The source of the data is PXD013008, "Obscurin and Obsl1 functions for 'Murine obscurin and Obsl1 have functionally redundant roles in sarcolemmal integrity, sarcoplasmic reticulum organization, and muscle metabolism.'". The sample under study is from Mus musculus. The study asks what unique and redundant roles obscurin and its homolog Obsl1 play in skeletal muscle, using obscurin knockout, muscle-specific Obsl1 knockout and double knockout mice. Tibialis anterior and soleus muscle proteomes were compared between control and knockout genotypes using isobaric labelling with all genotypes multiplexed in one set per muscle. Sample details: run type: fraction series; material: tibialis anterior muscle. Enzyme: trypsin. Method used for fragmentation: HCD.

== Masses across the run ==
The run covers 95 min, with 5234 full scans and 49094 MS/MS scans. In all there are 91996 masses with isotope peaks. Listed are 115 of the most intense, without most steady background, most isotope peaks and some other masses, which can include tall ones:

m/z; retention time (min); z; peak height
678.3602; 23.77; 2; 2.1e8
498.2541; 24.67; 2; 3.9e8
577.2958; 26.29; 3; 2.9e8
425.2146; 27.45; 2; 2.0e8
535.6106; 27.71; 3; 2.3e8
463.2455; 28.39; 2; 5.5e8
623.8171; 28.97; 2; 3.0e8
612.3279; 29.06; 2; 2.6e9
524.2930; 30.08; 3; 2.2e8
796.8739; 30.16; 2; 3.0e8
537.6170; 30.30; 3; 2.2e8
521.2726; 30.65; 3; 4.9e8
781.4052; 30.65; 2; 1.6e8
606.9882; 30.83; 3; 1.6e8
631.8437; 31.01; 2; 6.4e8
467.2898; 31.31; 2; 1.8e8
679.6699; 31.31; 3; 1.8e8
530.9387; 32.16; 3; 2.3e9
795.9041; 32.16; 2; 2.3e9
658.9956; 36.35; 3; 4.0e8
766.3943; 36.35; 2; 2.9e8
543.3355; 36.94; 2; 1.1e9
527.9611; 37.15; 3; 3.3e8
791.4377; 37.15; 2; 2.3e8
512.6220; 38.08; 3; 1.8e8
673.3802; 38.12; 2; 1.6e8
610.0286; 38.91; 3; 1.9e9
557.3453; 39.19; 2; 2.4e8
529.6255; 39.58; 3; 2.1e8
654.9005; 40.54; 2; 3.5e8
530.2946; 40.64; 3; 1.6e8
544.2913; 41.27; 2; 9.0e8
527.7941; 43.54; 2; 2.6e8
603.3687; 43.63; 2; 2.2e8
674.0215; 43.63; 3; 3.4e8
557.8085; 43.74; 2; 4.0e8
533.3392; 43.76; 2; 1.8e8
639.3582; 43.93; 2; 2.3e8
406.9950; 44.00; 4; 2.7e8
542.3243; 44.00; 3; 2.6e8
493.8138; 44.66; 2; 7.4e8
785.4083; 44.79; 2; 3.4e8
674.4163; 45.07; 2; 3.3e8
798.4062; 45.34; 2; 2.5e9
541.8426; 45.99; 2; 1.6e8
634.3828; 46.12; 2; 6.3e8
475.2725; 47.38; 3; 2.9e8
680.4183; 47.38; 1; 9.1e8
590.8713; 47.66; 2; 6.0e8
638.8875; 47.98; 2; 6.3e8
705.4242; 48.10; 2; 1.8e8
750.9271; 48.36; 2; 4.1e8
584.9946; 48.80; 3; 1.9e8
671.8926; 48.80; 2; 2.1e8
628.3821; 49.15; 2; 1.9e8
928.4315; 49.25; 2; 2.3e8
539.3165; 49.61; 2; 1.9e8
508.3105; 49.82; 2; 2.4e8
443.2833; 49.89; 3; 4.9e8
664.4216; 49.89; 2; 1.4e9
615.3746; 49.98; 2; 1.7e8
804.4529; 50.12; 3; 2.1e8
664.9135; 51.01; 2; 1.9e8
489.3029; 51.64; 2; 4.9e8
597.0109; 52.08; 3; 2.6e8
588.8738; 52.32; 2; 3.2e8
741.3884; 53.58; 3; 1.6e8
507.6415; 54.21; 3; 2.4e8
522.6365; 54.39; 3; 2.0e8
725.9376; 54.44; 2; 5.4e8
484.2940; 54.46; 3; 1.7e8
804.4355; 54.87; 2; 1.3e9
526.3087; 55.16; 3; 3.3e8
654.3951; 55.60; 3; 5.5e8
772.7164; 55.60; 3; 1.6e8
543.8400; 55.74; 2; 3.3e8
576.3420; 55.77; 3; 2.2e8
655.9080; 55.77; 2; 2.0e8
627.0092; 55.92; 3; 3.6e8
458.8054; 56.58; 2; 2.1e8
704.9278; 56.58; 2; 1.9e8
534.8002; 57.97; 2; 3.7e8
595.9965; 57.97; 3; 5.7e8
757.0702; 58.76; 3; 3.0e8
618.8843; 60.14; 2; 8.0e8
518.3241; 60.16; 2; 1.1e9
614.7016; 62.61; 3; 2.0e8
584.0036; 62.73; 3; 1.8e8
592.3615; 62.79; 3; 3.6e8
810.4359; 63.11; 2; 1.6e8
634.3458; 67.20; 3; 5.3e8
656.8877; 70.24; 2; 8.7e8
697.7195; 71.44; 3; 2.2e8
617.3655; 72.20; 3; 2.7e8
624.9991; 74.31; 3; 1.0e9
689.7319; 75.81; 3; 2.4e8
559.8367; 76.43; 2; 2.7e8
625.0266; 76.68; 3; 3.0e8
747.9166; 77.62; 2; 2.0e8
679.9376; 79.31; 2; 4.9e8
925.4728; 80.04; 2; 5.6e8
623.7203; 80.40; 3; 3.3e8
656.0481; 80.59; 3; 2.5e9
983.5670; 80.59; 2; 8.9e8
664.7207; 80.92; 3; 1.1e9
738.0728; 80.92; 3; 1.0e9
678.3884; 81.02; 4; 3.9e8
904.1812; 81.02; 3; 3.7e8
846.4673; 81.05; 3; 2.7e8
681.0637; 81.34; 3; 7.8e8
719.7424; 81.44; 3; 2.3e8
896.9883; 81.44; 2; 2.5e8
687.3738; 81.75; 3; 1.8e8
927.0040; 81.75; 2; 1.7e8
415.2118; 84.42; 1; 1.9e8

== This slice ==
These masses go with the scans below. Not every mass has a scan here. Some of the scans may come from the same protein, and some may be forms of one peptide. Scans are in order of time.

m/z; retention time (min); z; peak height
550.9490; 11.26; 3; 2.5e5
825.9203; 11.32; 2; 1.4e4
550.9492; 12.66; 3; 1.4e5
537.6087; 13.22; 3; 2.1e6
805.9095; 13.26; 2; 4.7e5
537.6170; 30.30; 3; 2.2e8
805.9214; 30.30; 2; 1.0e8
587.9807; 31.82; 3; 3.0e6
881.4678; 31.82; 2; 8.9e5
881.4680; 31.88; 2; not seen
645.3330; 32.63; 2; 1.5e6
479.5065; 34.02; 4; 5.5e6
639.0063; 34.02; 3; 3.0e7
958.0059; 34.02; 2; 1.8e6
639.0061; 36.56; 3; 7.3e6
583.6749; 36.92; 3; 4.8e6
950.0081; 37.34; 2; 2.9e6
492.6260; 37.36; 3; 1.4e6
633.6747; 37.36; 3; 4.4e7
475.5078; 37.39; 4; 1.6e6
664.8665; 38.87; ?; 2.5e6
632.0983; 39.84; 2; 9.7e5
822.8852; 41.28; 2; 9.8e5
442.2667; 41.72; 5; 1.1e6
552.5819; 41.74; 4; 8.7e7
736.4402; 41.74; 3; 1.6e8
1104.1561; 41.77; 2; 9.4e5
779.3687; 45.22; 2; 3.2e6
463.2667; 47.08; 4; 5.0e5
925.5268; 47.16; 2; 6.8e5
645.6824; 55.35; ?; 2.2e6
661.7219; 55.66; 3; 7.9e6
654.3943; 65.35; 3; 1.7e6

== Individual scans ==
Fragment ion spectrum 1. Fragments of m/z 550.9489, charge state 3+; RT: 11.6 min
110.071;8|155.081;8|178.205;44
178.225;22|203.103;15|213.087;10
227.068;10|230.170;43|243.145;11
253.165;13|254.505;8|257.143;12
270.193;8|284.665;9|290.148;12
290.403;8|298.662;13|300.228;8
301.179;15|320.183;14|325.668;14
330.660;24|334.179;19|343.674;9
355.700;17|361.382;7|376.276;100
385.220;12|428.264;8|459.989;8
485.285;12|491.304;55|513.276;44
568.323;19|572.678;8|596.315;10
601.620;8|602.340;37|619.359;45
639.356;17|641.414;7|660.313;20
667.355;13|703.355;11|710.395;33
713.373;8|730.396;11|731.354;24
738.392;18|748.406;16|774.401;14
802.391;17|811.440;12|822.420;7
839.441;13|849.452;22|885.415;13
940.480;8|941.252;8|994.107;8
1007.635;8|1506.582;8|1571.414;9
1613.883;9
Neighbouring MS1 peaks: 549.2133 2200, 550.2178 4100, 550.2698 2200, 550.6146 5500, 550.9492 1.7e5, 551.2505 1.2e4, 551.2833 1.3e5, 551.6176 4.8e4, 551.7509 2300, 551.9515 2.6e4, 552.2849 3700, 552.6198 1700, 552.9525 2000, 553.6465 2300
Best candidate: IRDQM(ox)AATEQDK(tmt)
Confidence in the match: very high, 99%
Fragment annotation: 376.276 y1; 491.304 y2; 619.359 y3; 748.406 y4; 849.452 y5; 270.193 b2; 385.220 b3; 513.276 b4; 257.143 b4^2; 660.313 b5; 330.660 b5^2; 731.354 b6; 802.391 b7; 602.340 y3-NH3; 301.179 y3-H2O^2; 730.396 y4-H2O; 253.165 b2-NH3; 596.315 b5-CH4SO; 667.355 b6-CH4SO; 738.392 b7-CH4SO; 839.441 b8-CH4SO; 885.415 b8-H2O; 485.285 a4; 703.355 a6; 230.170 whole tag

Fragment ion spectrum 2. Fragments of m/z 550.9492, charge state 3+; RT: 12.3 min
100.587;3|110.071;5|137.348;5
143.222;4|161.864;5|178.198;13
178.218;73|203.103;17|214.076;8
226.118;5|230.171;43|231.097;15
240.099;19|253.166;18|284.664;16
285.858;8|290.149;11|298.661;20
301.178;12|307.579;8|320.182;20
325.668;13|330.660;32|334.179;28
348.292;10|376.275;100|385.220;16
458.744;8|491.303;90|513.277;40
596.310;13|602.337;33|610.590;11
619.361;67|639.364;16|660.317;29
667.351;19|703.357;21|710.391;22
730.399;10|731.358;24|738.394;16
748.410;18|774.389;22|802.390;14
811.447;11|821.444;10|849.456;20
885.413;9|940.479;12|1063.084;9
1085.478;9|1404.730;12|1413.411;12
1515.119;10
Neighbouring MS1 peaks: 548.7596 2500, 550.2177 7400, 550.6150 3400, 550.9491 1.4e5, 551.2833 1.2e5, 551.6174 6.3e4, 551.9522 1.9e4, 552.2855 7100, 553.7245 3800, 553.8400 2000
The same precursor as scan 1. Shared peaks include scan 1's b5^2, b6, b7, y1, y2, y3, y4 and y5.
Best candidate: IRDQM(ox)AATEQDK(tmt)
Confidence in the match: very high, 99%
Fragment annotation: 376.275 y1; 491.303 y2; 619.361 y3; 748.410 y4; 849.456 y5; 385.220 b3; 513.277 b4; 660.317 b5; 330.660 b5^2; 731.358 b6; 802.390 b7; 602.337 y3-NH3; 301.178 y3-H2O^2; 730.399 y4-H2O; 253.166 b2-NH3; 667.351 b6-CH4SO; 738.394 b7-CH4SO; 885.413 b8-H2O; 703.357 a6; 203.103 int TE-CO; 231.097 int TE; 230.171 whole tag

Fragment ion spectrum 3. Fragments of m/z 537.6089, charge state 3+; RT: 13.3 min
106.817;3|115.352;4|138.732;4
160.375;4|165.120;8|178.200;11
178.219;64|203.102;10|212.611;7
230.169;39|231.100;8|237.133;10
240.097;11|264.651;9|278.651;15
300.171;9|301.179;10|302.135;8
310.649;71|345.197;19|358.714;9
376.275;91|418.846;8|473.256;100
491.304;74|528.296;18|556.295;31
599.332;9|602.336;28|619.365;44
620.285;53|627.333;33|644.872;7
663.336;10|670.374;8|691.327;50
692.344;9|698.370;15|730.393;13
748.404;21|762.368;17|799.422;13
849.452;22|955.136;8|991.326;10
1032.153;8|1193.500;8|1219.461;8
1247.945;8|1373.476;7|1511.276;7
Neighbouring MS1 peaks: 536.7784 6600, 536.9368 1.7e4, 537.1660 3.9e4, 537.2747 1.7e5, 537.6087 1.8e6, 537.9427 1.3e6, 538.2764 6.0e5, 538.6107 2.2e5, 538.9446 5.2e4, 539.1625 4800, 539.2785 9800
Compared with scan 1, the neutral mass is about 40.02 Da lighter. Recurring here: that scan's y1, y2, y3, y4 and y5. Moved by the same mass: scan 1's b3 to 345.197 (b1 here), b4 to 473.256 (b2 here), b5 to 620.285 (b3 here), b6 to 691.327 (b4 here), b7 to 762.368 (b5 here).
Best candidate: (tmt)-DQM(ox)AATEQDK(tmt)
Confidence in the match: very high, 99%
Fragment annotation: 376.275 y1; 491.304 y2; 619.365 y3; 748.404 y4; 849.452 y5; 345.197 b1; 473.256 b2; 620.285 b3; 691.327 b4; 762.368 b5; 602.336 y3-NH3; 301.179 y3-H2O^2; 730.393 y4-H2O; 556.295 b3-CH4SO; 627.333 b4-CH4SO; 698.370 b5-CH4SO; 663.336 a4; 203.102 int TE-CO; 231.100 int TE; 302.135 int ATE; 230.169 whole tag

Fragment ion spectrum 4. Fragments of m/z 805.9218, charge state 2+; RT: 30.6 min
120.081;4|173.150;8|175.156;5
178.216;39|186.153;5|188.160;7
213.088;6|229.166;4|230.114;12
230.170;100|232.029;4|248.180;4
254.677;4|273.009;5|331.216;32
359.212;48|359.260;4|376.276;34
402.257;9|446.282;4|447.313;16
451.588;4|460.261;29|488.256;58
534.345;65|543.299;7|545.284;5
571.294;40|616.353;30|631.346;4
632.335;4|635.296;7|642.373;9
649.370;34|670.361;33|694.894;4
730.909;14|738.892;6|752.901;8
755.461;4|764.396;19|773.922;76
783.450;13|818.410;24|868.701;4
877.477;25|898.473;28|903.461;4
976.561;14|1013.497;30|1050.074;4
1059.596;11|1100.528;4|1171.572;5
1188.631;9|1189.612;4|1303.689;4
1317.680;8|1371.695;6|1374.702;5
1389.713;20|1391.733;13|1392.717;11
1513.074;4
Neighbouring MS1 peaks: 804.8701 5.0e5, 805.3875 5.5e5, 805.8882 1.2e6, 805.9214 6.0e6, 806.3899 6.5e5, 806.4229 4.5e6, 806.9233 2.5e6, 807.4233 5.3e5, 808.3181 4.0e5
Best candidate: (tmt)-EEM(ox)VLDDSAK(tmt)
Confidence in the match: very high, 99%
Fragment annotation: 376.276 y1; 447.313 y2; 534.345 y3; 649.370 y4; 764.396 y5; 877.477 y6; 976.561 y7; 359.212 b1; 488.256 b2; 635.296 b3; 632.335 y4-NH3; 1059.596 y8-CH4SO; 1188.631 y9-CH4SO; 571.294 b3-CH4SO; 670.361 b4-CH4SO; 783.450 b5-CH4SO; 898.473 b6-CH4SO; 1013.497 b7-CH4SO; 1100.528 b8-CH4SO; 1171.572 b9-CH4SO; 331.216 a1; 460.261 a2; 773.922 prec-CH4SO^2; 230.170 whole tag

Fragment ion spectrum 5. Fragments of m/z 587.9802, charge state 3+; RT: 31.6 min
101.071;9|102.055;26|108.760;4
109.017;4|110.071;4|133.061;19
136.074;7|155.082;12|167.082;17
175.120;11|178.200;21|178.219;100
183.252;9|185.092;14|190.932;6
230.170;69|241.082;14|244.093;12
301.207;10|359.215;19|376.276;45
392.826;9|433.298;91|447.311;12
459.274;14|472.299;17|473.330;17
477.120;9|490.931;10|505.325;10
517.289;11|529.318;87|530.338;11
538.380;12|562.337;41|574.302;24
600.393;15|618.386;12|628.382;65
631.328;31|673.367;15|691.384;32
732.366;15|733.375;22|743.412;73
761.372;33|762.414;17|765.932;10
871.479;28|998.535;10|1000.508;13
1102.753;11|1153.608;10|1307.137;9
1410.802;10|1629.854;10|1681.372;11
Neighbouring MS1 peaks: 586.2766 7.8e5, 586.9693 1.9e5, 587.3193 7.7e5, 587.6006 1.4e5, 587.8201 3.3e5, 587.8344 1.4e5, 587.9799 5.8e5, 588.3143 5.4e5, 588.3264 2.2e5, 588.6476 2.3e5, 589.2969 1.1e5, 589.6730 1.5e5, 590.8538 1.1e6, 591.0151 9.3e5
Best candidate: (tmt)-ELGVDQEAEEGK(tmt)
Confidence in the match: very high, 99%
Fragment annotation: 376.276 y1; 433.298 y2; 562.337 y3; 691.384 y4; 762.414 y5; 359.215 b1; 472.299 b2; 529.318 b3; 628.382 b4; 743.412 b5; 871.479 b6; 1000.508 b7; 673.367 y4-H2O; 600.393 a4; 244.093 int DQ; 101.071 imm(Q); 102.055 imm(E); 230.170 whole tag

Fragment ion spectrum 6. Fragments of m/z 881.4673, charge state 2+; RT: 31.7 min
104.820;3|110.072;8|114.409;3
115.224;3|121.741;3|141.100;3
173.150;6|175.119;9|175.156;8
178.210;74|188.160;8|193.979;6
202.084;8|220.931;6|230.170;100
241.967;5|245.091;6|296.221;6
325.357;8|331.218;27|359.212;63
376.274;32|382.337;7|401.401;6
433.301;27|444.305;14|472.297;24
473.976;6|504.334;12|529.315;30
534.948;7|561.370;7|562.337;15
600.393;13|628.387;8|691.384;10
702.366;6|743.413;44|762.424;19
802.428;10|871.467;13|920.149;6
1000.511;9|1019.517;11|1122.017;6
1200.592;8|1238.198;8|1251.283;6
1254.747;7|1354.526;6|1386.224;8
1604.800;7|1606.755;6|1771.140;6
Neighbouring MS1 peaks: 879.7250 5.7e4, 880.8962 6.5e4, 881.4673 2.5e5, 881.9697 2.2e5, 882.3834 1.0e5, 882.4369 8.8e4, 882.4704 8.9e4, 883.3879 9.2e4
Same neutral mass as scan 5, at another charge and at about the same time. The peaks in common include scan 5's b5, b6, b7, y1, y2, y3, y4 and y5.
Best candidate: (tmt)-ELGVDQEAEEGK(tmt)
Confidence in the match: very high, 99%
Fragment annotation: 376.274 y1; 433.301 y2; 562.337 y3; 691.384 y4; 762.424 y5; 1019.517 y7; 702.366 y11^2; 359.212 b1; 472.297 b2; 529.315 b3; 628.387 b4; 743.413 b5; 871.467 b6; 1000.511 b7; 1200.592 b9; 331.218 a1; 444.305 a2; 600.393 a4; 230.170 whole tag

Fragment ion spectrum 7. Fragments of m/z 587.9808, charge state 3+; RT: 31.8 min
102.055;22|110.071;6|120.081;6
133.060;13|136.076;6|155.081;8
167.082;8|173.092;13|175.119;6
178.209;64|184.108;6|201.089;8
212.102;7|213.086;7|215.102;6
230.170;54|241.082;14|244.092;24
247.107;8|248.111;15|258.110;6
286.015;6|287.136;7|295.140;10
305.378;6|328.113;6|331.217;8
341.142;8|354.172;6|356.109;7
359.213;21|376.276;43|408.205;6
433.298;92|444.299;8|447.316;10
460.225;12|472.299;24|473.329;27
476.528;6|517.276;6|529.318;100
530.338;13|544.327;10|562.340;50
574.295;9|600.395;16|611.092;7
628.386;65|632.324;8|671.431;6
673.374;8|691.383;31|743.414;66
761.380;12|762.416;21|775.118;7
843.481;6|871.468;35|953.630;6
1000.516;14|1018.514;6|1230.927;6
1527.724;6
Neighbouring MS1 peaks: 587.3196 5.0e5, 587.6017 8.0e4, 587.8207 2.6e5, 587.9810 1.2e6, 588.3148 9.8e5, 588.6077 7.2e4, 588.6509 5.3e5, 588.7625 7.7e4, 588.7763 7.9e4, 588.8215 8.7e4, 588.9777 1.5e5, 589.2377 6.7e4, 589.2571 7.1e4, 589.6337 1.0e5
The same neutral mass as scan 6, at another charge and at about the same time. Shared peaks include that scan's b5, b6, b7, y1, y2, y3, y4 and y5.
Best candidate: (tmt)-ELGVDQEAEEGK(tmt)
Confidence in the match: very high, 99%
Fragment annotation: 376.276 y1; 433.298 y2; 562.340 y3; 691.383 y4; 762.416 y5; 359.213 b1; 472.299 b2; 529.318 b3; 628.386 b4; 743.414 b5; 871.468 b6; 1000.516 b7; 544.327 y3-H2O; 673.374 y4-H2O; 331.217 a1; 444.299 a2; 600.395 a4; 843.481 a6; 173.092 int EA-CO; 201.089 int EA; 215.102 int VD; 244.092 int DQ; 258.110 int QE; 102.055 imm(E); 230.170 whole tag

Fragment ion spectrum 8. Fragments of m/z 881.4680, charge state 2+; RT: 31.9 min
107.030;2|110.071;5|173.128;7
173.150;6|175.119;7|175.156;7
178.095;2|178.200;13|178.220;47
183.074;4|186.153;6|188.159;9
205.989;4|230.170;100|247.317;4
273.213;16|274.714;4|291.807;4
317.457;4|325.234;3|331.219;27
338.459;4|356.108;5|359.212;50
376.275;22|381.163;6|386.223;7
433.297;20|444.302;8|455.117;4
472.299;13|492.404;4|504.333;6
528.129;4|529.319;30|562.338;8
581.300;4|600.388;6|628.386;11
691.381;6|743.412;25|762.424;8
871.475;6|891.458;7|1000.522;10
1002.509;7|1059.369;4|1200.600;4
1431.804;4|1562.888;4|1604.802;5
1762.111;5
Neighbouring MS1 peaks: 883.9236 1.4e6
Same neutral mass as scan 7, at another charge and at about the same time. Recurring here: scan 7's b5, b6, b7, y1, y2, y3, y4 and y5.
Best candidate: (tmt)-ELGVDQEAEEGK(tmt)
Confidence in the match: very high, 99%
Fragment annotation: 376.275 y1; 433.297 y2; 562.338 y3; 691.381 y4; 762.424 y5; 891.458 y6; 359.212 b1; 472.299 b2; 529.319 b3; 628.386 b4; 743.412 b5; 871.475 b6; 1000.522 b7; 1200.600 b9; 1002.509 y7-NH3; 331.219 a1; 444.302 a2; 600.388 a4; 230.170 whole tag

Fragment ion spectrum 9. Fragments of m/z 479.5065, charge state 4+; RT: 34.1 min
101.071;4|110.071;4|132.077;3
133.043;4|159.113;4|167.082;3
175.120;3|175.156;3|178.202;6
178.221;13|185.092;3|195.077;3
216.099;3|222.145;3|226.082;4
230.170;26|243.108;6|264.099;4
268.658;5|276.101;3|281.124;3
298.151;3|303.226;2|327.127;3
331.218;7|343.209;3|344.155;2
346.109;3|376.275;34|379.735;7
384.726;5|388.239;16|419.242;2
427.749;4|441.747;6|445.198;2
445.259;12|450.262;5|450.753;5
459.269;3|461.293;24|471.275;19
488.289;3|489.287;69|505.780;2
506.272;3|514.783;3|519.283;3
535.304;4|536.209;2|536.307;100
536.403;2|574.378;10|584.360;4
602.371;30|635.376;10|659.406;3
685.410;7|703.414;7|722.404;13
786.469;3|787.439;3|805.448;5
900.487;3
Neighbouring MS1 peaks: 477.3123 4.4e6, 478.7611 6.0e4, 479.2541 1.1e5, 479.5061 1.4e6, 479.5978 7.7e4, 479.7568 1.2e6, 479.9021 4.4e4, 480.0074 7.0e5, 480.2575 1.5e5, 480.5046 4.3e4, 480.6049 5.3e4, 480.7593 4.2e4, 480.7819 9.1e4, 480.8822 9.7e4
Best candidate: (tmt)-TGTLTTNQM(ox)SVC(cam)K(tmt)
Confidence in the match: very high, 99%
Fragment annotation: 376.275 y1; 536.307 y2; 268.658 y2^2; 635.376 y3; 722.404 y4; 331.218 b1; 388.239 b2; 489.287 b3; 602.371 b4; 703.414 b5; 519.283 y2-NH3; 805.448 y5-CH4SO; 471.275 b3-H2O; 584.360 b4-H2O; 685.410 b5-H2O; 303.226 a1; 461.293 a3; 574.378 a4; 216.099 int TN; 243.108 int NQ; 276.101 int QM(ox); 344.155 int TNQ; 101.071 imm(Q); 133.043 imm(C(cam)); 230.170 whole tag

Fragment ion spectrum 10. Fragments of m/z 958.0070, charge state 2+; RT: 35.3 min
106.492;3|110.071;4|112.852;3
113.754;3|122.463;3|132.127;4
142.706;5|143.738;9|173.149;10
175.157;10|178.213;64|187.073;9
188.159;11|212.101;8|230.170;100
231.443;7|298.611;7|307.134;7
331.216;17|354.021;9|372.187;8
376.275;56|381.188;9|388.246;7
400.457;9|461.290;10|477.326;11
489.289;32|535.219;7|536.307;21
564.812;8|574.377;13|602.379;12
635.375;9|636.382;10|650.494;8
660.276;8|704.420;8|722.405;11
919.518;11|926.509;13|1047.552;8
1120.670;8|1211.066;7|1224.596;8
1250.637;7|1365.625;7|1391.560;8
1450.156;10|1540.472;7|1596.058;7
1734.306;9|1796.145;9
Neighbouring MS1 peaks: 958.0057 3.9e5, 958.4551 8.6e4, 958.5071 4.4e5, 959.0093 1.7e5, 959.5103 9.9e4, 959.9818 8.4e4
The same neutral mass as scan 9, at another charge. The peaks in common include that scan's b1, b2, b3, b4, y1, y2, y3 and y4.
Best candidate: (tmt)-TGTLTTNQM(ox)SVC(cam)K(tmt)
Confidence in the match: very high, 99%
Fragment annotation: 376.275 y1; 536.307 y2; 635.375 y3; 722.405 y4; 331.216 b1; 388.246 b2; 489.289 b3; 602.379 b4; 1047.552 y7-CH4SO; 461.290 a3; 574.377 a4; 230.170 whole tag

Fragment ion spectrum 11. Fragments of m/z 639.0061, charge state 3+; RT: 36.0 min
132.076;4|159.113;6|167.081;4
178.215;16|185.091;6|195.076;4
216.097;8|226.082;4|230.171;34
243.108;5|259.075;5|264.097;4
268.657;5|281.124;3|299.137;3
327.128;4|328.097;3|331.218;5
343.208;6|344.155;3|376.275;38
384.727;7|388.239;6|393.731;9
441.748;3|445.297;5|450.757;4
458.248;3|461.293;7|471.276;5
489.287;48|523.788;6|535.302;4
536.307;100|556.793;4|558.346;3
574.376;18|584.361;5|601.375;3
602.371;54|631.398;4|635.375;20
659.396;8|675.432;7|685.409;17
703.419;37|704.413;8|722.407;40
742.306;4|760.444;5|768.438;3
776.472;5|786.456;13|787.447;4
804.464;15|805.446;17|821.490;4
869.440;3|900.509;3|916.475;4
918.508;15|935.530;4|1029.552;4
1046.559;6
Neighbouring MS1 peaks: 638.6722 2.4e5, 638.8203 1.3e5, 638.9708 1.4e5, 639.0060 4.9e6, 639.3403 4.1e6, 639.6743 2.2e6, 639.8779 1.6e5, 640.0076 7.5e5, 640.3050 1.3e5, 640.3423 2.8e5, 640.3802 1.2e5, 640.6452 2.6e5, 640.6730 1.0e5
The same neutral mass as scan 9, at another charge, but 2 min later. Shared peaks include scan 9's b3, b4, b5, y1, y2, y2^2, y3 and y4.
Best candidate: (tmt)-TGTLTTNQM(ox)SVC(cam)K(tmt)
Confidence in the match: very high, 99%
Fragment annotation: 376.275 y1; 536.307 y2; 268.657 y2^2; 635.375 y3; 722.407 y4; 869.440 y5; 331.218 b1; 388.239 b2; 489.287 b3; 602.371 b4; 703.419 b5; 804.464 b6; 918.508 b7; 1046.559 b8; 805.446 y5-CH4SO; 471.276 b3-H2O; 584.361 b4-H2O; 685.409 b5-H2O; 786.456 b6-H2O; 461.293 a3; 574.376 a4; 776.472 a6; 216.097 int TN; 243.108 int NQ; 344.155 int TNQ; 230.171 whole tag

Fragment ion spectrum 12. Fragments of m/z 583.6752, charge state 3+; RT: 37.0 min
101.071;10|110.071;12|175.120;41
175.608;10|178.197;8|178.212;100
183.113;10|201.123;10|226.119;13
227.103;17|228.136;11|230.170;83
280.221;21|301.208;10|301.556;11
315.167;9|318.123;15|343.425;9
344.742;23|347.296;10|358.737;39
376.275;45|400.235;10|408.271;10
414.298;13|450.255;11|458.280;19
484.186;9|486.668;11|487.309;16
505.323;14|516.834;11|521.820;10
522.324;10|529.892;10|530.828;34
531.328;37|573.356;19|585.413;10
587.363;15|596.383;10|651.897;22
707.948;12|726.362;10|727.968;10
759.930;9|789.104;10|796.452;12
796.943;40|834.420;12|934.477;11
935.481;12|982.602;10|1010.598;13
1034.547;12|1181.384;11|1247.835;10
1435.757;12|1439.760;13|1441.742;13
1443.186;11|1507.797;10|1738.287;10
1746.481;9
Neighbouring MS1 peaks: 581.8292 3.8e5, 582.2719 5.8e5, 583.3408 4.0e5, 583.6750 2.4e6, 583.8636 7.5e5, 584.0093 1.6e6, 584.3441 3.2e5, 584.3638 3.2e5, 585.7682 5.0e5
Best candidate: (tmt)-K(tmt)EVTGSIQLC(cam)R
Confidence in the match: very high, 99%
Fragment annotation: 175.120 y1; 934.477 y8; 358.737 b2^2; 408.271 b3^2; 487.309 b5^2; 530.828 b6^2; 587.363 b7^2; 707.948 b9^2; 318.123 y2-NH3; 521.820 b6-H2O^2; 101.071 imm(Q); 230.170 whole tag; 522.324 b6-H2O^2 13C; 531.328 b6^2 13C; 935.481 y8 13C

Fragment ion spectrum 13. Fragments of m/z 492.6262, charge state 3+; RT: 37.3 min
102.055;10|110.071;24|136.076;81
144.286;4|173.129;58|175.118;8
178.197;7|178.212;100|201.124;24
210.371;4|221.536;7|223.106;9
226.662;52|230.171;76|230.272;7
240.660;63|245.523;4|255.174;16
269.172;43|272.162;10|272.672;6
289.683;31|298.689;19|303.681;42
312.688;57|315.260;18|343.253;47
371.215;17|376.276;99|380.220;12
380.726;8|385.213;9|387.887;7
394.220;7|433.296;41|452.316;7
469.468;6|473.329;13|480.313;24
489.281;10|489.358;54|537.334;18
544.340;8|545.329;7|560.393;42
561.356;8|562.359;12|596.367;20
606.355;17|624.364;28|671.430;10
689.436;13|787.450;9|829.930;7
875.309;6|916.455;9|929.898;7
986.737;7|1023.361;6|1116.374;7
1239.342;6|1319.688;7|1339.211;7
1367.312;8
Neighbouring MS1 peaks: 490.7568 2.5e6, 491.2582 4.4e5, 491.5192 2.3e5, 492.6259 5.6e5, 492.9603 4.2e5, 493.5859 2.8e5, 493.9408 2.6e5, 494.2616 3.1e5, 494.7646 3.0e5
Best candidate: (tmt)-LHGSYEALK(tmt)
Confidence in the match: very high, 99%
Fragment annotation: 376.276 y1; 489.358 y2; 560.393 y3; 689.436 y4; 343.253 b1; 480.313 b2; 240.660 b2^2; 537.334 b3; 269.172 b3^2; 624.364 b4; 312.688 b4^2; 394.220 b5^2; 916.455 b6; 671.430 y4-H2O; 606.355 b4-H2O; 303.681 b4-H2O^2; 385.213 b5-H2O^2; 315.260 a1; 452.316 a2; 102.055 imm(E); 110.071 imm(H); 136.076 imm(Y); 230.171 whole tag

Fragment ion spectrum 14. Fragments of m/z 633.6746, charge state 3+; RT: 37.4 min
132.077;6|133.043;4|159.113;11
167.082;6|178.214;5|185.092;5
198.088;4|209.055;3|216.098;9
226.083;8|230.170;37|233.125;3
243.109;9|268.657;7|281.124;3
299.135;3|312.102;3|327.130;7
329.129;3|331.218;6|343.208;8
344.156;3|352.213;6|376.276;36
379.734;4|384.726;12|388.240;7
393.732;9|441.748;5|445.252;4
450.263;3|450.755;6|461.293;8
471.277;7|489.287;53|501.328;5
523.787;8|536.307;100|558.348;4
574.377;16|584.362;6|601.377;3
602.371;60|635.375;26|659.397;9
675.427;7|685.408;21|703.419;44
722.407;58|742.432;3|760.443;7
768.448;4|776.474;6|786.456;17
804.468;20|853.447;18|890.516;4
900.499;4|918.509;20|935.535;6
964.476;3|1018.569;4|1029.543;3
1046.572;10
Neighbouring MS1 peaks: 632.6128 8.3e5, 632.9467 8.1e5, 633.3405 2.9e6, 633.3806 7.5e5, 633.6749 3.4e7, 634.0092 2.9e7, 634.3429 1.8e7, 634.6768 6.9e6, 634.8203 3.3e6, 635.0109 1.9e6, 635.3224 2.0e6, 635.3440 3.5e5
Relative to scan 11, the neutral mass is about 15.99 Da lighter. Recurring here: that scan's b6, b7, b8, y1, y2, y2^2, y3 and y4. Shifted by that mass: that scan's y5 to 853.447.
Best candidate: (tmt)-TGTLTTNQMSVC(cam)K(tmt)
Confidence in the match: very high, 99%
Fragment annotation: 376.276 y1; 536.307 y2; 268.657 y2^2; 635.375 y3; 722.407 y4; 853.447 y5; 331.218 b1; 388.240 b2; 489.287 b3; 602.371 b4; 703.419 b5; 804.468 b6; 918.509 b7; 1046.572 b8; 964.476 y6-NH3; 471.277 b3-H2O; 584.362 b4-H2O; 685.408 b5-H2O; 786.456 b6-H2O; 900.499 b7-H2O; 1029.543 b8-NH3; 461.293 a3; 574.377 a4; 675.427 a5; 776.474 a6; 890.516 a7; 1018.569 a8; 198.088 int TN-H2O; 216.098 int TN; 243.109 int NQ; 344.156 int TNQ; 133.043 imm(C(cam)); 230.170 whole tag

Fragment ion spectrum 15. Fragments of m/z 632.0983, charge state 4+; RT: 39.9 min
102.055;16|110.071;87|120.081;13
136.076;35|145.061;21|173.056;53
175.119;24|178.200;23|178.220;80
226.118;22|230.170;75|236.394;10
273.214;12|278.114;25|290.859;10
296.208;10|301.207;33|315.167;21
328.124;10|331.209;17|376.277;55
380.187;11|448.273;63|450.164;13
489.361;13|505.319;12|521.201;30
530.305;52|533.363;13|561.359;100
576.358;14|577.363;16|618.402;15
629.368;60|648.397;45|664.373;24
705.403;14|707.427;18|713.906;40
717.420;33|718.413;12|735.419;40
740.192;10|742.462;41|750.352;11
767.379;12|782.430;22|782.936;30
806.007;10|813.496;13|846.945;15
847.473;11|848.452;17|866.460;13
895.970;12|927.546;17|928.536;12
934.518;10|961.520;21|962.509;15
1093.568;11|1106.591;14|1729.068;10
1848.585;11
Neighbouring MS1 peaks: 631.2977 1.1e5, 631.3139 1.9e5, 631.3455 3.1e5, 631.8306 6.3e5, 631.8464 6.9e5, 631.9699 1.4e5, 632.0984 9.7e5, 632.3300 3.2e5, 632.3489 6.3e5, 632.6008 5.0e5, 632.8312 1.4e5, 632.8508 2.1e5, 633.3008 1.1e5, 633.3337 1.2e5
Best candidate: (tmt)-AFLSSPEHVNRPINGNGK(tmt)Q(deam) at M+1
Confidence in the match: very low, 20%
Lower-ranked matches: (tmt)-AFLSSPEHVNRPINGN(deam)GK(tmt)Q at M+1 - very low, 5%
Fragment annotation, taking the likeliest candidate: 505.319 y2; 664.373 y10^2; 713.906 y11^2; 782.430 y12^2; 846.945 y13^2; 301.207 b1; 448.273 b2; 561.359 b3; 648.397 b4; 735.419 b5; 961.520 b7; 782.936 b12^2; 717.420 b5-H2O; 273.214 a1; 533.363 a3; 707.427 a5; 102.055 imm(E); 110.071 imm(H); 120.081 imm(F); 230.170 whole tag

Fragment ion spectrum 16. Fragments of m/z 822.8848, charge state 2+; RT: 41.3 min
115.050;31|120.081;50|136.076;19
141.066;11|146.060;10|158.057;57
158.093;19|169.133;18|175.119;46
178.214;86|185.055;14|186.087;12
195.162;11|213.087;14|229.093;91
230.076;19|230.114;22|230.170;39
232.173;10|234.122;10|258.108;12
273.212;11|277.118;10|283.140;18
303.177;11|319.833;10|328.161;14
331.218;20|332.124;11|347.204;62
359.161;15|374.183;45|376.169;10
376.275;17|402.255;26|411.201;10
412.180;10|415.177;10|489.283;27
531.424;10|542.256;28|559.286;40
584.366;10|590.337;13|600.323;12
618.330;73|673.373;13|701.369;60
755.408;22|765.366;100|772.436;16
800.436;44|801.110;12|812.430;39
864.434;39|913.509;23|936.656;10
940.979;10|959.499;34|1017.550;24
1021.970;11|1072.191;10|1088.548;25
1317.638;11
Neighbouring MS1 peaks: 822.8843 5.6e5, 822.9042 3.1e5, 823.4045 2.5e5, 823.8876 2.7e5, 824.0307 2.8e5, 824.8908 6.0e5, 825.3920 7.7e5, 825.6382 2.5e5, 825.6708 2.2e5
Best candidate: (tmt)-TASEM(ox)VLADDNFS
Confidence in the match: very high, 99%
Fragment annotation: 331.218 b1; 402.255 b2; 489.283 b3; 618.330 b4; 765.366 b5; 864.434 b6; 600.323 b4-H2O; 701.369 b5-CH4SO; 800.436 b6-CH4SO; 959.499 b7-H2O; 590.337 a4; 120.081 imm(F); 230.170 whole tag

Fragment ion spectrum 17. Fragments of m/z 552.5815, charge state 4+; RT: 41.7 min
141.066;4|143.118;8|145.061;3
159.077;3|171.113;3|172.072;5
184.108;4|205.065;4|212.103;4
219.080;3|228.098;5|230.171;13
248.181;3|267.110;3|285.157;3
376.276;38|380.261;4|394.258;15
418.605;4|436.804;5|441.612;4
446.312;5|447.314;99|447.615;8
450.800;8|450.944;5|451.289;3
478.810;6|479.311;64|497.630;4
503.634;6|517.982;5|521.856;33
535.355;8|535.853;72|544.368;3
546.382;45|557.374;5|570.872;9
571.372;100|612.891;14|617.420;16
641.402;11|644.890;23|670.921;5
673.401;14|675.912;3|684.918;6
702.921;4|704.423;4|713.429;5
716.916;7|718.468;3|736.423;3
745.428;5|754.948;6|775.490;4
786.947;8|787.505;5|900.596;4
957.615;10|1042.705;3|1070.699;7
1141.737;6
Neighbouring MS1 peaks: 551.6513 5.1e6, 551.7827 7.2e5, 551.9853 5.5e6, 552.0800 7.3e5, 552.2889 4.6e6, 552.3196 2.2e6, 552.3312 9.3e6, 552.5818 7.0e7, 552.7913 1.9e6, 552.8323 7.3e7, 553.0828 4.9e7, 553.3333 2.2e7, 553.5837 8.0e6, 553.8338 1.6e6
Best candidate: (tmt)-K(tmt)AEIGIAM(ox)GSGTAVAK(tmt)
Confidence in the match: very high, 99%
Fragment annotation: 376.276 y1; 447.314 y2; 546.382 y3; 617.420 y4; 718.468 y5; 775.490 y6; 787.505 b3; 394.258 b3^2; 900.596 b4; 450.800 b4^2; 957.615 b5; 479.311 b5^2; 1070.699 b6; 535.853 b6^2; 1141.737 b7; 571.372 b7^2; 644.890 b8^2; 673.401 b9^2; 716.916 b10^2; 745.428 b11^2; 736.423 b11-H2O^2; 786.947 b12-H2O^2; 1042.705 a6; 141.066 int GT-H2O; 143.118 int IG-CO; 145.061 int GS; 159.077 int GT; 171.113 int IG; 205.065 int M(ox)G; 219.080 int AM(ox); 230.171 whole tag

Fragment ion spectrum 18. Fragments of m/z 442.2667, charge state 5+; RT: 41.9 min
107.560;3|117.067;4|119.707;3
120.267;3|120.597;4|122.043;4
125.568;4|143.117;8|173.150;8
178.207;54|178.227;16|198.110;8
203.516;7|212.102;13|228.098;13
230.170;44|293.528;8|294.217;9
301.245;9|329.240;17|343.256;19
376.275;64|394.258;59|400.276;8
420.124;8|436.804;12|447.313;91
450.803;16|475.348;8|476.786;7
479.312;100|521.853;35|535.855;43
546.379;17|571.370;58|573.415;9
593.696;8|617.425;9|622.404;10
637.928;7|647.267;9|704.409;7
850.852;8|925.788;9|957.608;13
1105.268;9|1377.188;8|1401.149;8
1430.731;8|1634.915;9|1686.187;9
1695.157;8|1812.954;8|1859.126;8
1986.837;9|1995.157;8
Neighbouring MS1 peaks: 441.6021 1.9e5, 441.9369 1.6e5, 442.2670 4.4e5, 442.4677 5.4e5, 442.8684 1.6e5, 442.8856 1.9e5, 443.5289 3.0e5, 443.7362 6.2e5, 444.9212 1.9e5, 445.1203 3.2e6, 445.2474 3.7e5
The same neutral mass as scan 17, in a different charge state and at about the same time. Shared peaks include scan 17's b5, b5^2, b6^2, b7^2, y1, y2, y3 and y4.
Best candidate: (tmt)-K(tmt)AEIGIAM(ox)GSGTAVAK(tmt)
Confidence in the match: very high, 99%
Fragment annotation: 376.275 y1; 447.313 y2; 546.379 y3; 617.425 y4; 294.217 b1^2; 394.258 b3^2; 450.803 b4^2; 957.608 b5; 479.312 b5^2; 535.855 b6^2; 571.370 b7^2; 230.170 whole tag

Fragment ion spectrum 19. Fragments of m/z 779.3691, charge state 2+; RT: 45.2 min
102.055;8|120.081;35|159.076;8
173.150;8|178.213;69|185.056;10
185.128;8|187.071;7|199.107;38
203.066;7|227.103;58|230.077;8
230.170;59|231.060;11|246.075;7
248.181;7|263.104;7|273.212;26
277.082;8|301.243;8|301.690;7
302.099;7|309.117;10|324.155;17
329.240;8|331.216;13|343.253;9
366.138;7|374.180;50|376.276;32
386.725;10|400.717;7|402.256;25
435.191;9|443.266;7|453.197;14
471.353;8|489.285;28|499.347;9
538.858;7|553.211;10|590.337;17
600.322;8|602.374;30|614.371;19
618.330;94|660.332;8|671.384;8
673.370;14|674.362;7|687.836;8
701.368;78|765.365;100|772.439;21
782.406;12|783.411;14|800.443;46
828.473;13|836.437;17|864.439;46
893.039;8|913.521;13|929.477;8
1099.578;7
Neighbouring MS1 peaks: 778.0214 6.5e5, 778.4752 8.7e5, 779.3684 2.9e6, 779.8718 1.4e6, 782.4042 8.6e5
Compared with scan 16, the neutral mass is about 87.03 Da lighter. Shared peaks include that scan's b1, b2, b3, b4, b5 and b6.
Best candidate: (tmt)-TASEM(ox)VLADDNF
Confidence in the match: very high, 99%
Fragment annotation: 331.216 b1; 402.256 b2; 489.285 b3; 618.330 b4; 765.365 b5; 864.439 b6; 263.104 y2-NH3; 600.322 b4-H2O; 701.368 b5-CH4SO; 913.521 b7-CH4SO; 1099.578 b9-CH4SO; 590.337 a4; 836.437 a6; 302.099 int ADD; 102.055 imm(E); 120.081 imm(F); 230.170 whole tag

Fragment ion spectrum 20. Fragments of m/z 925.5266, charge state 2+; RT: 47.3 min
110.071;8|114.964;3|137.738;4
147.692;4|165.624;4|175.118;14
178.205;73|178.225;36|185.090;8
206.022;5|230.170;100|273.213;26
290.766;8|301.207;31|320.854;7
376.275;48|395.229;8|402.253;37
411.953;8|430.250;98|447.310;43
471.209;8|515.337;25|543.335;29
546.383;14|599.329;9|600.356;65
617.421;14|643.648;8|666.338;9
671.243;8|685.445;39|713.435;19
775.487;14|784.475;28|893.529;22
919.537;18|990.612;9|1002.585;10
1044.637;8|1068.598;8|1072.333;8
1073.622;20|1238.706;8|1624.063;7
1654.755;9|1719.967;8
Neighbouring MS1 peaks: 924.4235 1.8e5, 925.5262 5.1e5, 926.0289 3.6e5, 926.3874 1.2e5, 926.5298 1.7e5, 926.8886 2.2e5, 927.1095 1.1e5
Relative to scan 17, the neutral mass is about 357.26 Da lighter. The peaks in common include scan 17's y1, y2, y3, y4 and y6. Shifted by that mass: scan 17's b3 to 430.250 (b2 here), b4 to 543.335 (b3 here), b5 to 600.356 (b4 here), b6 to 713.435 (b5 here), b7 to 784.475 (b6 here).
Best candidate: (tmt)-AEIGIAM(ox)GSGTAVAK(tmt)
Confidence in the match: very high, 99%
Fragment annotation: 376.275 y1; 447.310 y2; 546.383 y3; 617.421 y4; 775.487 y6; 919.537 y8; 301.207 b1; 430.250 b2; 543.335 b3; 600.356 b4; 713.435 b5; 784.475 b6; 273.213 a1; 402.253 a2; 515.337 a3; 685.445 a5; 893.529 prec-CH4SO^2; 230.170 whole tag

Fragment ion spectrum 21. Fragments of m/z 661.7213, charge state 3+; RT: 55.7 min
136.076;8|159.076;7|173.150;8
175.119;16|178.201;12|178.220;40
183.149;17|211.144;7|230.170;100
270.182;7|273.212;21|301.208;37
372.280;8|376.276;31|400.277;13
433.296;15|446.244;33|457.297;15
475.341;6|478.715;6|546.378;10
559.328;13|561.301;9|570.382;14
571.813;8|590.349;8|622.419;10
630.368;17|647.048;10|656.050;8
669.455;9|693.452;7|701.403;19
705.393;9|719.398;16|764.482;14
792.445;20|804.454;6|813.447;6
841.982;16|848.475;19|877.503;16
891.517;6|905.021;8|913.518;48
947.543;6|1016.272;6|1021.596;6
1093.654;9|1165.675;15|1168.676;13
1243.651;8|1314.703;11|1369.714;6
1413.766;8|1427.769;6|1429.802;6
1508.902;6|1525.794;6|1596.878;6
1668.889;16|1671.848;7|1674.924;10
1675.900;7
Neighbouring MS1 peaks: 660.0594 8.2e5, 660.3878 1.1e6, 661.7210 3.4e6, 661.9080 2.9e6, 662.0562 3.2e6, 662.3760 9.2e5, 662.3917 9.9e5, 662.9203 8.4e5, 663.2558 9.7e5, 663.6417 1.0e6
Best candidate: (tmt)-AVGIVATTGVSTEIGK(tmt) + a sodium ion in place of a proton (+21.982 Da) (site open)
Confidence in the match: high, 90%
Fragment annotation: 376.276 y1; 433.296 y2; 546.378 y3; 571.813 y9^2; 1243.651 y10; 1314.703 y11; 1413.766 y12; 792.445 y14^2; 841.982 y15^2; 301.208 b1; 400.277 b2; 457.297 b3; 570.382 b4; 669.455 b5; 273.212 a1; 372.280 a2; 656.050 prec-NH3^3; 270.182 int VGI; 230.170 whole tag

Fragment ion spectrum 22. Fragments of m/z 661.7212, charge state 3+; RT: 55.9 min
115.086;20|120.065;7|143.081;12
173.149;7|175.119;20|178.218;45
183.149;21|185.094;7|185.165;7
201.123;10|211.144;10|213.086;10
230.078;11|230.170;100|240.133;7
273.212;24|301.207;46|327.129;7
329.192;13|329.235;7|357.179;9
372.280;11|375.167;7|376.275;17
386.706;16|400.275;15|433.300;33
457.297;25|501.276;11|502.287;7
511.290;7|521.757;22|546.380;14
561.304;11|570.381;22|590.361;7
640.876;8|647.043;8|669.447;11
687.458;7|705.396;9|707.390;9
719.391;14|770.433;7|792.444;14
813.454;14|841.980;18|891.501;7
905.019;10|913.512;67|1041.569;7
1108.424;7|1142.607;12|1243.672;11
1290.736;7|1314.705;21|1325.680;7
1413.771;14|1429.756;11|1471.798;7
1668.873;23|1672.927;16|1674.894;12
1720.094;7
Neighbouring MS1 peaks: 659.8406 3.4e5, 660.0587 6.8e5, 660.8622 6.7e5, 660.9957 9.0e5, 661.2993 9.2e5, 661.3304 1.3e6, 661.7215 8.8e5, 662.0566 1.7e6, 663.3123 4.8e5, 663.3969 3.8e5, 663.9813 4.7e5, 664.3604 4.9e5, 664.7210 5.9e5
Same precursor as scan 21 and at about the same time. Shared peaks include that scan's y1, y2, y3, y10, y11, y12, y14^2 and y15^2.
Best candidate: (tmt)-AVGIVATTGVSTEIGK(tmt), carrying a sodium ion in place of a proton (+21.982 Da) at an undetermined site
Confidence in the match: high, 90%
Fragment annotation: 376.275 y1; 433.300 y2; 546.380 y3; 1041.569 y8; 1243.672 y10; 1314.705 y11; 1413.771 y12; 707.390 y12^2; 792.444 y14^2; 841.980 y15^2; 301.207 b1; 400.275 b2; 457.297 b3; 570.381 b4; 669.447 b5; 273.212 a1; 372.280 a2; 230.170 whole tag

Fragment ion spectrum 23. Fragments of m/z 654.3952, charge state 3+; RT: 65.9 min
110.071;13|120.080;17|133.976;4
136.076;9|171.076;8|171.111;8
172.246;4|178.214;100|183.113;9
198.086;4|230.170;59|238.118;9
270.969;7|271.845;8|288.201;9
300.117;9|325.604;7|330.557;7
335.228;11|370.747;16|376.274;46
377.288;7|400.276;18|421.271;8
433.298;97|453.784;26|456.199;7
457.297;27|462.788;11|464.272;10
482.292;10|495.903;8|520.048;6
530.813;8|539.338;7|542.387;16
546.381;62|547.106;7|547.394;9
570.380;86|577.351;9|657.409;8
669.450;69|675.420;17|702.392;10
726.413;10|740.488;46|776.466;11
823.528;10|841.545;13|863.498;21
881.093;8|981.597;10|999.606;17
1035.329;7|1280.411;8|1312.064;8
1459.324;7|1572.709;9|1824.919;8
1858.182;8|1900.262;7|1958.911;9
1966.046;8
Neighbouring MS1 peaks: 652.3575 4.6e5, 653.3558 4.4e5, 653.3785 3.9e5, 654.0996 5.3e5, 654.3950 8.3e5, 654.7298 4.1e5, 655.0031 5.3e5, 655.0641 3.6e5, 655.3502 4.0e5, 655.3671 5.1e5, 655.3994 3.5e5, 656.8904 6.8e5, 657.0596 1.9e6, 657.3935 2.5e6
Compared with scan 22, this peptide measures about 21.98 Da lighter. Recurring here: scan 22's b2, b3, b4, b5, y1, y2 and y3.
Best candidate: (tmt)-AVGIVATTGVSTEIGK(tmt)
Confidence in the match: very high, 99%
Fragment annotation: 376.274 y1; 433.298 y2; 546.381 y3; 675.420 y4; 776.466 y5; 863.498 y6; 400.276 b2; 457.297 b3; 570.380 b4; 669.450 b5; 740.488 b6; 841.545 b7; 999.606 b9; 657.409 y4-H2O; 823.528 b7-H2O; 981.597 b9-H2O; 542.387 a4; 171.111 int GI; 230.170 whole tag

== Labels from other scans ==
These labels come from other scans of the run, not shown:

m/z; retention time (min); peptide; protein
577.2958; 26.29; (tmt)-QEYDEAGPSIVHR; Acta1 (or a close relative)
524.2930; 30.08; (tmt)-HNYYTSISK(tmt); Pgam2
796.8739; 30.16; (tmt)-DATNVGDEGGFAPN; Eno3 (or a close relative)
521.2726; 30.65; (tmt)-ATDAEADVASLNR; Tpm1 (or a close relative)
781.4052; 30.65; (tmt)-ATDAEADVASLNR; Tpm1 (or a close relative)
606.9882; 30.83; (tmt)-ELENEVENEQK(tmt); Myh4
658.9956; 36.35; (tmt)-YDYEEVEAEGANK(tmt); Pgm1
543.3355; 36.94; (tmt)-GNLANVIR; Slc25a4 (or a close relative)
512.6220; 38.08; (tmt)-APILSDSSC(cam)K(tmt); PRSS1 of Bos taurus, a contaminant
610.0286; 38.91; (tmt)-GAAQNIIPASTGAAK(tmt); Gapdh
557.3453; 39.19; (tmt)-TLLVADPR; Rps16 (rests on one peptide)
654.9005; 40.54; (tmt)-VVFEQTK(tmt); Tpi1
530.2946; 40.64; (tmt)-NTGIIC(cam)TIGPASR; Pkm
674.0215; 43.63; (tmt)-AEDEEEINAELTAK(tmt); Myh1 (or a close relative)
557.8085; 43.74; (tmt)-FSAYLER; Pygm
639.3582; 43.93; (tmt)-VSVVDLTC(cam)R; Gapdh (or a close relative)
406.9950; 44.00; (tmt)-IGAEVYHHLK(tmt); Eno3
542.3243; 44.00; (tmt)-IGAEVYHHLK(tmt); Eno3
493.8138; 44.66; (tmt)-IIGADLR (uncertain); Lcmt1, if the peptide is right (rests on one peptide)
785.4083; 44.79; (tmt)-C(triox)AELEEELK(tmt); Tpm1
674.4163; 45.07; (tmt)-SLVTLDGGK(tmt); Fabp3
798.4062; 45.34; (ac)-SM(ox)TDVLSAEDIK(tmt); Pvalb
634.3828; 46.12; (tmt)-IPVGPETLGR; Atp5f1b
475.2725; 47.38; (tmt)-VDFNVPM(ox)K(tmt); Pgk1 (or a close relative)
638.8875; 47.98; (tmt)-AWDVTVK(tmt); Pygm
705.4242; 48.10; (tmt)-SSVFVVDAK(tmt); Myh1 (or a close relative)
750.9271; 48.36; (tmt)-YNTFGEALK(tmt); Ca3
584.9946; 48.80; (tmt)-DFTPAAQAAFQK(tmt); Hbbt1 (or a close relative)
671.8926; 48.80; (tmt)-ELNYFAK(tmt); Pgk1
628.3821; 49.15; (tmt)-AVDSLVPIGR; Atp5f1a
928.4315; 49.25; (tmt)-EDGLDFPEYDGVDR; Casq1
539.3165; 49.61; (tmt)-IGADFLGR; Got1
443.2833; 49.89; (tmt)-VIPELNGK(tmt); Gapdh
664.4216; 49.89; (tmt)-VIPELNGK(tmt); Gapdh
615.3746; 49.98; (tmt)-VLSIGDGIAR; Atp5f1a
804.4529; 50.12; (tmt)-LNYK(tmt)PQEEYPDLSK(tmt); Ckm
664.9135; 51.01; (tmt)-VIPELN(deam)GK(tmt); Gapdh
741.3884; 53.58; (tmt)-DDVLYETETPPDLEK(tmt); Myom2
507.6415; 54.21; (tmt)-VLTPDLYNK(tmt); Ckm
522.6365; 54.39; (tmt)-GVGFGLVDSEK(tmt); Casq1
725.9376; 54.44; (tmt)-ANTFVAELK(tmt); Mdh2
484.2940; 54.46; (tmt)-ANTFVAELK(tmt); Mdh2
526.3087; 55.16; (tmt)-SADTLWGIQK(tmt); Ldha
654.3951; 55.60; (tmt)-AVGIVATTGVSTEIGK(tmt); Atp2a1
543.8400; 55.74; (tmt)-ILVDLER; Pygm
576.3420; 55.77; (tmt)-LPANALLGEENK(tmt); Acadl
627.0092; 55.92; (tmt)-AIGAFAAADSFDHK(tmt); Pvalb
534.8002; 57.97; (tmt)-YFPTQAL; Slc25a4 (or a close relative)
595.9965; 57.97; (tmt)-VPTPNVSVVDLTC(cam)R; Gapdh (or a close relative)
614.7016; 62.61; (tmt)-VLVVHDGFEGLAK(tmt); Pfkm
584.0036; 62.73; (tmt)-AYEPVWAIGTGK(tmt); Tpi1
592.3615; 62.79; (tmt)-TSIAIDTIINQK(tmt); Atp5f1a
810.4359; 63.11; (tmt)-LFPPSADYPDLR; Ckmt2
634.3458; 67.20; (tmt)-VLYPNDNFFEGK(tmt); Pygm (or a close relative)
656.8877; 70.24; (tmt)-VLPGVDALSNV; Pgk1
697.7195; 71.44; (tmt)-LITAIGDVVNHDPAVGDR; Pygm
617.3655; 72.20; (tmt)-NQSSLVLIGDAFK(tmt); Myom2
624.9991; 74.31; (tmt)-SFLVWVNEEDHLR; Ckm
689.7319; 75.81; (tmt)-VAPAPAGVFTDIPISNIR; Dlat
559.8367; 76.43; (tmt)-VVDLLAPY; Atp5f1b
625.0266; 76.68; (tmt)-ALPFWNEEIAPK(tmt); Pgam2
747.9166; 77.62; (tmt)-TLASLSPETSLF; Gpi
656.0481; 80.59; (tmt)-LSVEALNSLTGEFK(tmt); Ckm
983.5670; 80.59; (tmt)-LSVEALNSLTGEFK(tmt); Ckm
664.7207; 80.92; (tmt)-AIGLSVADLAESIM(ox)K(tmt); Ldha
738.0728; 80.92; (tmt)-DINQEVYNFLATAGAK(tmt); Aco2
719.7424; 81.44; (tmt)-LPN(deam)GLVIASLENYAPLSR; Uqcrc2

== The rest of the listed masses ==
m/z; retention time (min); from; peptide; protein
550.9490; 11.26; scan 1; IRDQM(ox)AATEQDK(tmt); Atp2a1
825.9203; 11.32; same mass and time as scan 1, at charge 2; IRDQM(ox)AATEQDK(tmt); Atp2a1
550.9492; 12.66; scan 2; IRDQM(ox)AATEQDK(tmt); Atp2a1
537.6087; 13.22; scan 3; (tmt)-DQM(ox)AATEQDK(tmt); Atp2a1
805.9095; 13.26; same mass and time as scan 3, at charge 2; (tmt)-DQM(ox)AATEQDK(tmt); Atp2a1
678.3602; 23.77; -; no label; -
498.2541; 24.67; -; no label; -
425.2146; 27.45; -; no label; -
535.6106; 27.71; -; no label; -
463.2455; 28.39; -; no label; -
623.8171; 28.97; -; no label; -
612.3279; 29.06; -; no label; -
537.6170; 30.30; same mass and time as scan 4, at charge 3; (tmt)-EEM(ox)VLDDSAK(tmt); Atp2a1
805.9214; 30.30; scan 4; (tmt)-EEM(ox)VLDDSAK(tmt); Atp2a1
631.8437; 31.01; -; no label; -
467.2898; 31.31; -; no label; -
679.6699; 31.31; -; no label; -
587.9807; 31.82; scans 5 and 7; (tmt)-ELGVDQEAEEGK(tmt); Capn3
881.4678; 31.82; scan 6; (tmt)-ELGVDQEAEEGK(tmt); Capn3
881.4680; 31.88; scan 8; (tmt)-ELGVDQEAEEGK(tmt); Capn3
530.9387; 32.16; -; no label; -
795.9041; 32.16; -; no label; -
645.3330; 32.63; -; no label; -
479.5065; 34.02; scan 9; (tmt)-TGTLTTNQM(ox)SVC(cam)K(tmt); Atp2a1
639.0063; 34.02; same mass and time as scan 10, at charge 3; (tmt)-TGTLTTNQM(ox)SVC(cam)K(tmt); Atp2a1
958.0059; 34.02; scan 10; (tmt)-TGTLTTNQM(ox)SVC(cam)K(tmt); Atp2a1
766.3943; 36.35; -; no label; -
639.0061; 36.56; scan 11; (tmt)-TGTLTTNQM(ox)SVC(cam)K(tmt); Atp2a1
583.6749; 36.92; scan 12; (tmt)-K(tmt)EVTGSIQLC(cam)R; Atp2a1
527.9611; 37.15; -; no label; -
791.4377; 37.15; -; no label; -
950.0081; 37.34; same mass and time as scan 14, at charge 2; (tmt)-TGTLTTNQMSVC(cam)K(tmt); Atp2a1
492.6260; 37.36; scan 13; (tmt)-LHGSYEALK(tmt); Capn3
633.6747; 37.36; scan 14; (tmt)-TGTLTTNQMSVC(cam)K(tmt); Atp2a1
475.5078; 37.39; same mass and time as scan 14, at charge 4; (tmt)-TGTLTTNQMSVC(cam)K(tmt); Atp2a1
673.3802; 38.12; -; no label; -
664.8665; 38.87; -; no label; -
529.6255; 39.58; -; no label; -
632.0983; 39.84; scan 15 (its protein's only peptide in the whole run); (tmt)-AFLSSPEHVNRPINGNGK(tmt)Q(deam) at M+1 (only a guess); Gstp2 (or a close relative), if the peptide is right (rests on one peptide)
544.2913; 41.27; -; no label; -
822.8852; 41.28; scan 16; (tmt)-TASEM(ox)VLADDNFS; Atp2a1 (or a close relative)
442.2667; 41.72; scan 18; (tmt)-K(tmt)AEIGIAM(ox)GSGTAVAK(tmt); Atp2a1 (or a close relative)
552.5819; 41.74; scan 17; (tmt)-K(tmt)AEIGIAM(ox)GSGTAVAK(tmt); Atp2a1 (or a close relative)
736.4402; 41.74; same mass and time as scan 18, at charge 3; (tmt)-K(tmt)AEIGIAM(ox)GSGTAVAK(tmt); Atp2a1 (or a close relative)
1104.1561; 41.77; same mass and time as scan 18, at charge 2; (tmt)-K(tmt)AEIGIAM(ox)GSGTAVAK(tmt); Atp2a1 (or a close relative)
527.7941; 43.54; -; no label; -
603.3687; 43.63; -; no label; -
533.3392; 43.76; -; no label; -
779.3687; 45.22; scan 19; (tmt)-TASEM(ox)VLADDNF; Atp2a1 (or a close relative)
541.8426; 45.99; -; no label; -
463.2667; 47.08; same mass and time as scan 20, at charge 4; (tmt)-AEIGIAM(ox)GSGTAVAK(tmt); Atp2a1 (or a close relative)
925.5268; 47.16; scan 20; (tmt)-AEIGIAM(ox)GSGTAVAK(tmt); Atp2a1 (or a close relative)
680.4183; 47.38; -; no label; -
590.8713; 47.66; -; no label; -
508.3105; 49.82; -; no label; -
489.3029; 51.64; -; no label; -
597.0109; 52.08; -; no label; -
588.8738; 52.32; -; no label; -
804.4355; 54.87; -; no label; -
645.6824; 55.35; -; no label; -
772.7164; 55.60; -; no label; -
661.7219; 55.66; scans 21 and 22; (tmt)-AVGIVATTGVSTEIGK(tmt) plus a sodium ion in place of a proton (+21.982 Da), site not determined; Atp2a1
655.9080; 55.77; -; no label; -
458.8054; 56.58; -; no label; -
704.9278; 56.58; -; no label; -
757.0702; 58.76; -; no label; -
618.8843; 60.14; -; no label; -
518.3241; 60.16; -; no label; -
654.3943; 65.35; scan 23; (tmt)-AVGIVATTGVSTEIGK(tmt); Atp2a1
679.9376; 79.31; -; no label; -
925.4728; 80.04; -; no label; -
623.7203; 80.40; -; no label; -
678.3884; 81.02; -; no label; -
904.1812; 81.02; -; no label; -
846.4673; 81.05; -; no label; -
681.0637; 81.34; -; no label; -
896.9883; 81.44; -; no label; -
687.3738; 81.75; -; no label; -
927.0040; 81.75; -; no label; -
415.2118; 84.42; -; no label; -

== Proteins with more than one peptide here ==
- Scans 1, 2, 3, 4, 9, 10, 11, 12, 14, 16, 17, 18, 19, 20, 21, 22 and 23: 10 peptides of Sarcoplasmic/endoplasmic reticulum calcium ATPase 1 (Atp2a1, Q8R429). These scans cover residues 219-246, 353-365, 574-583, 605-615 and 713-741 of its 994 residues. 4 of the peptides could also come from a close relative.
- Scans 5, 6, 7, 8 and 13: 2 peptides of Calpain-3 (Capn3, Q64691). These scans cover residues 212-220 and 614-625 of its 821 residues.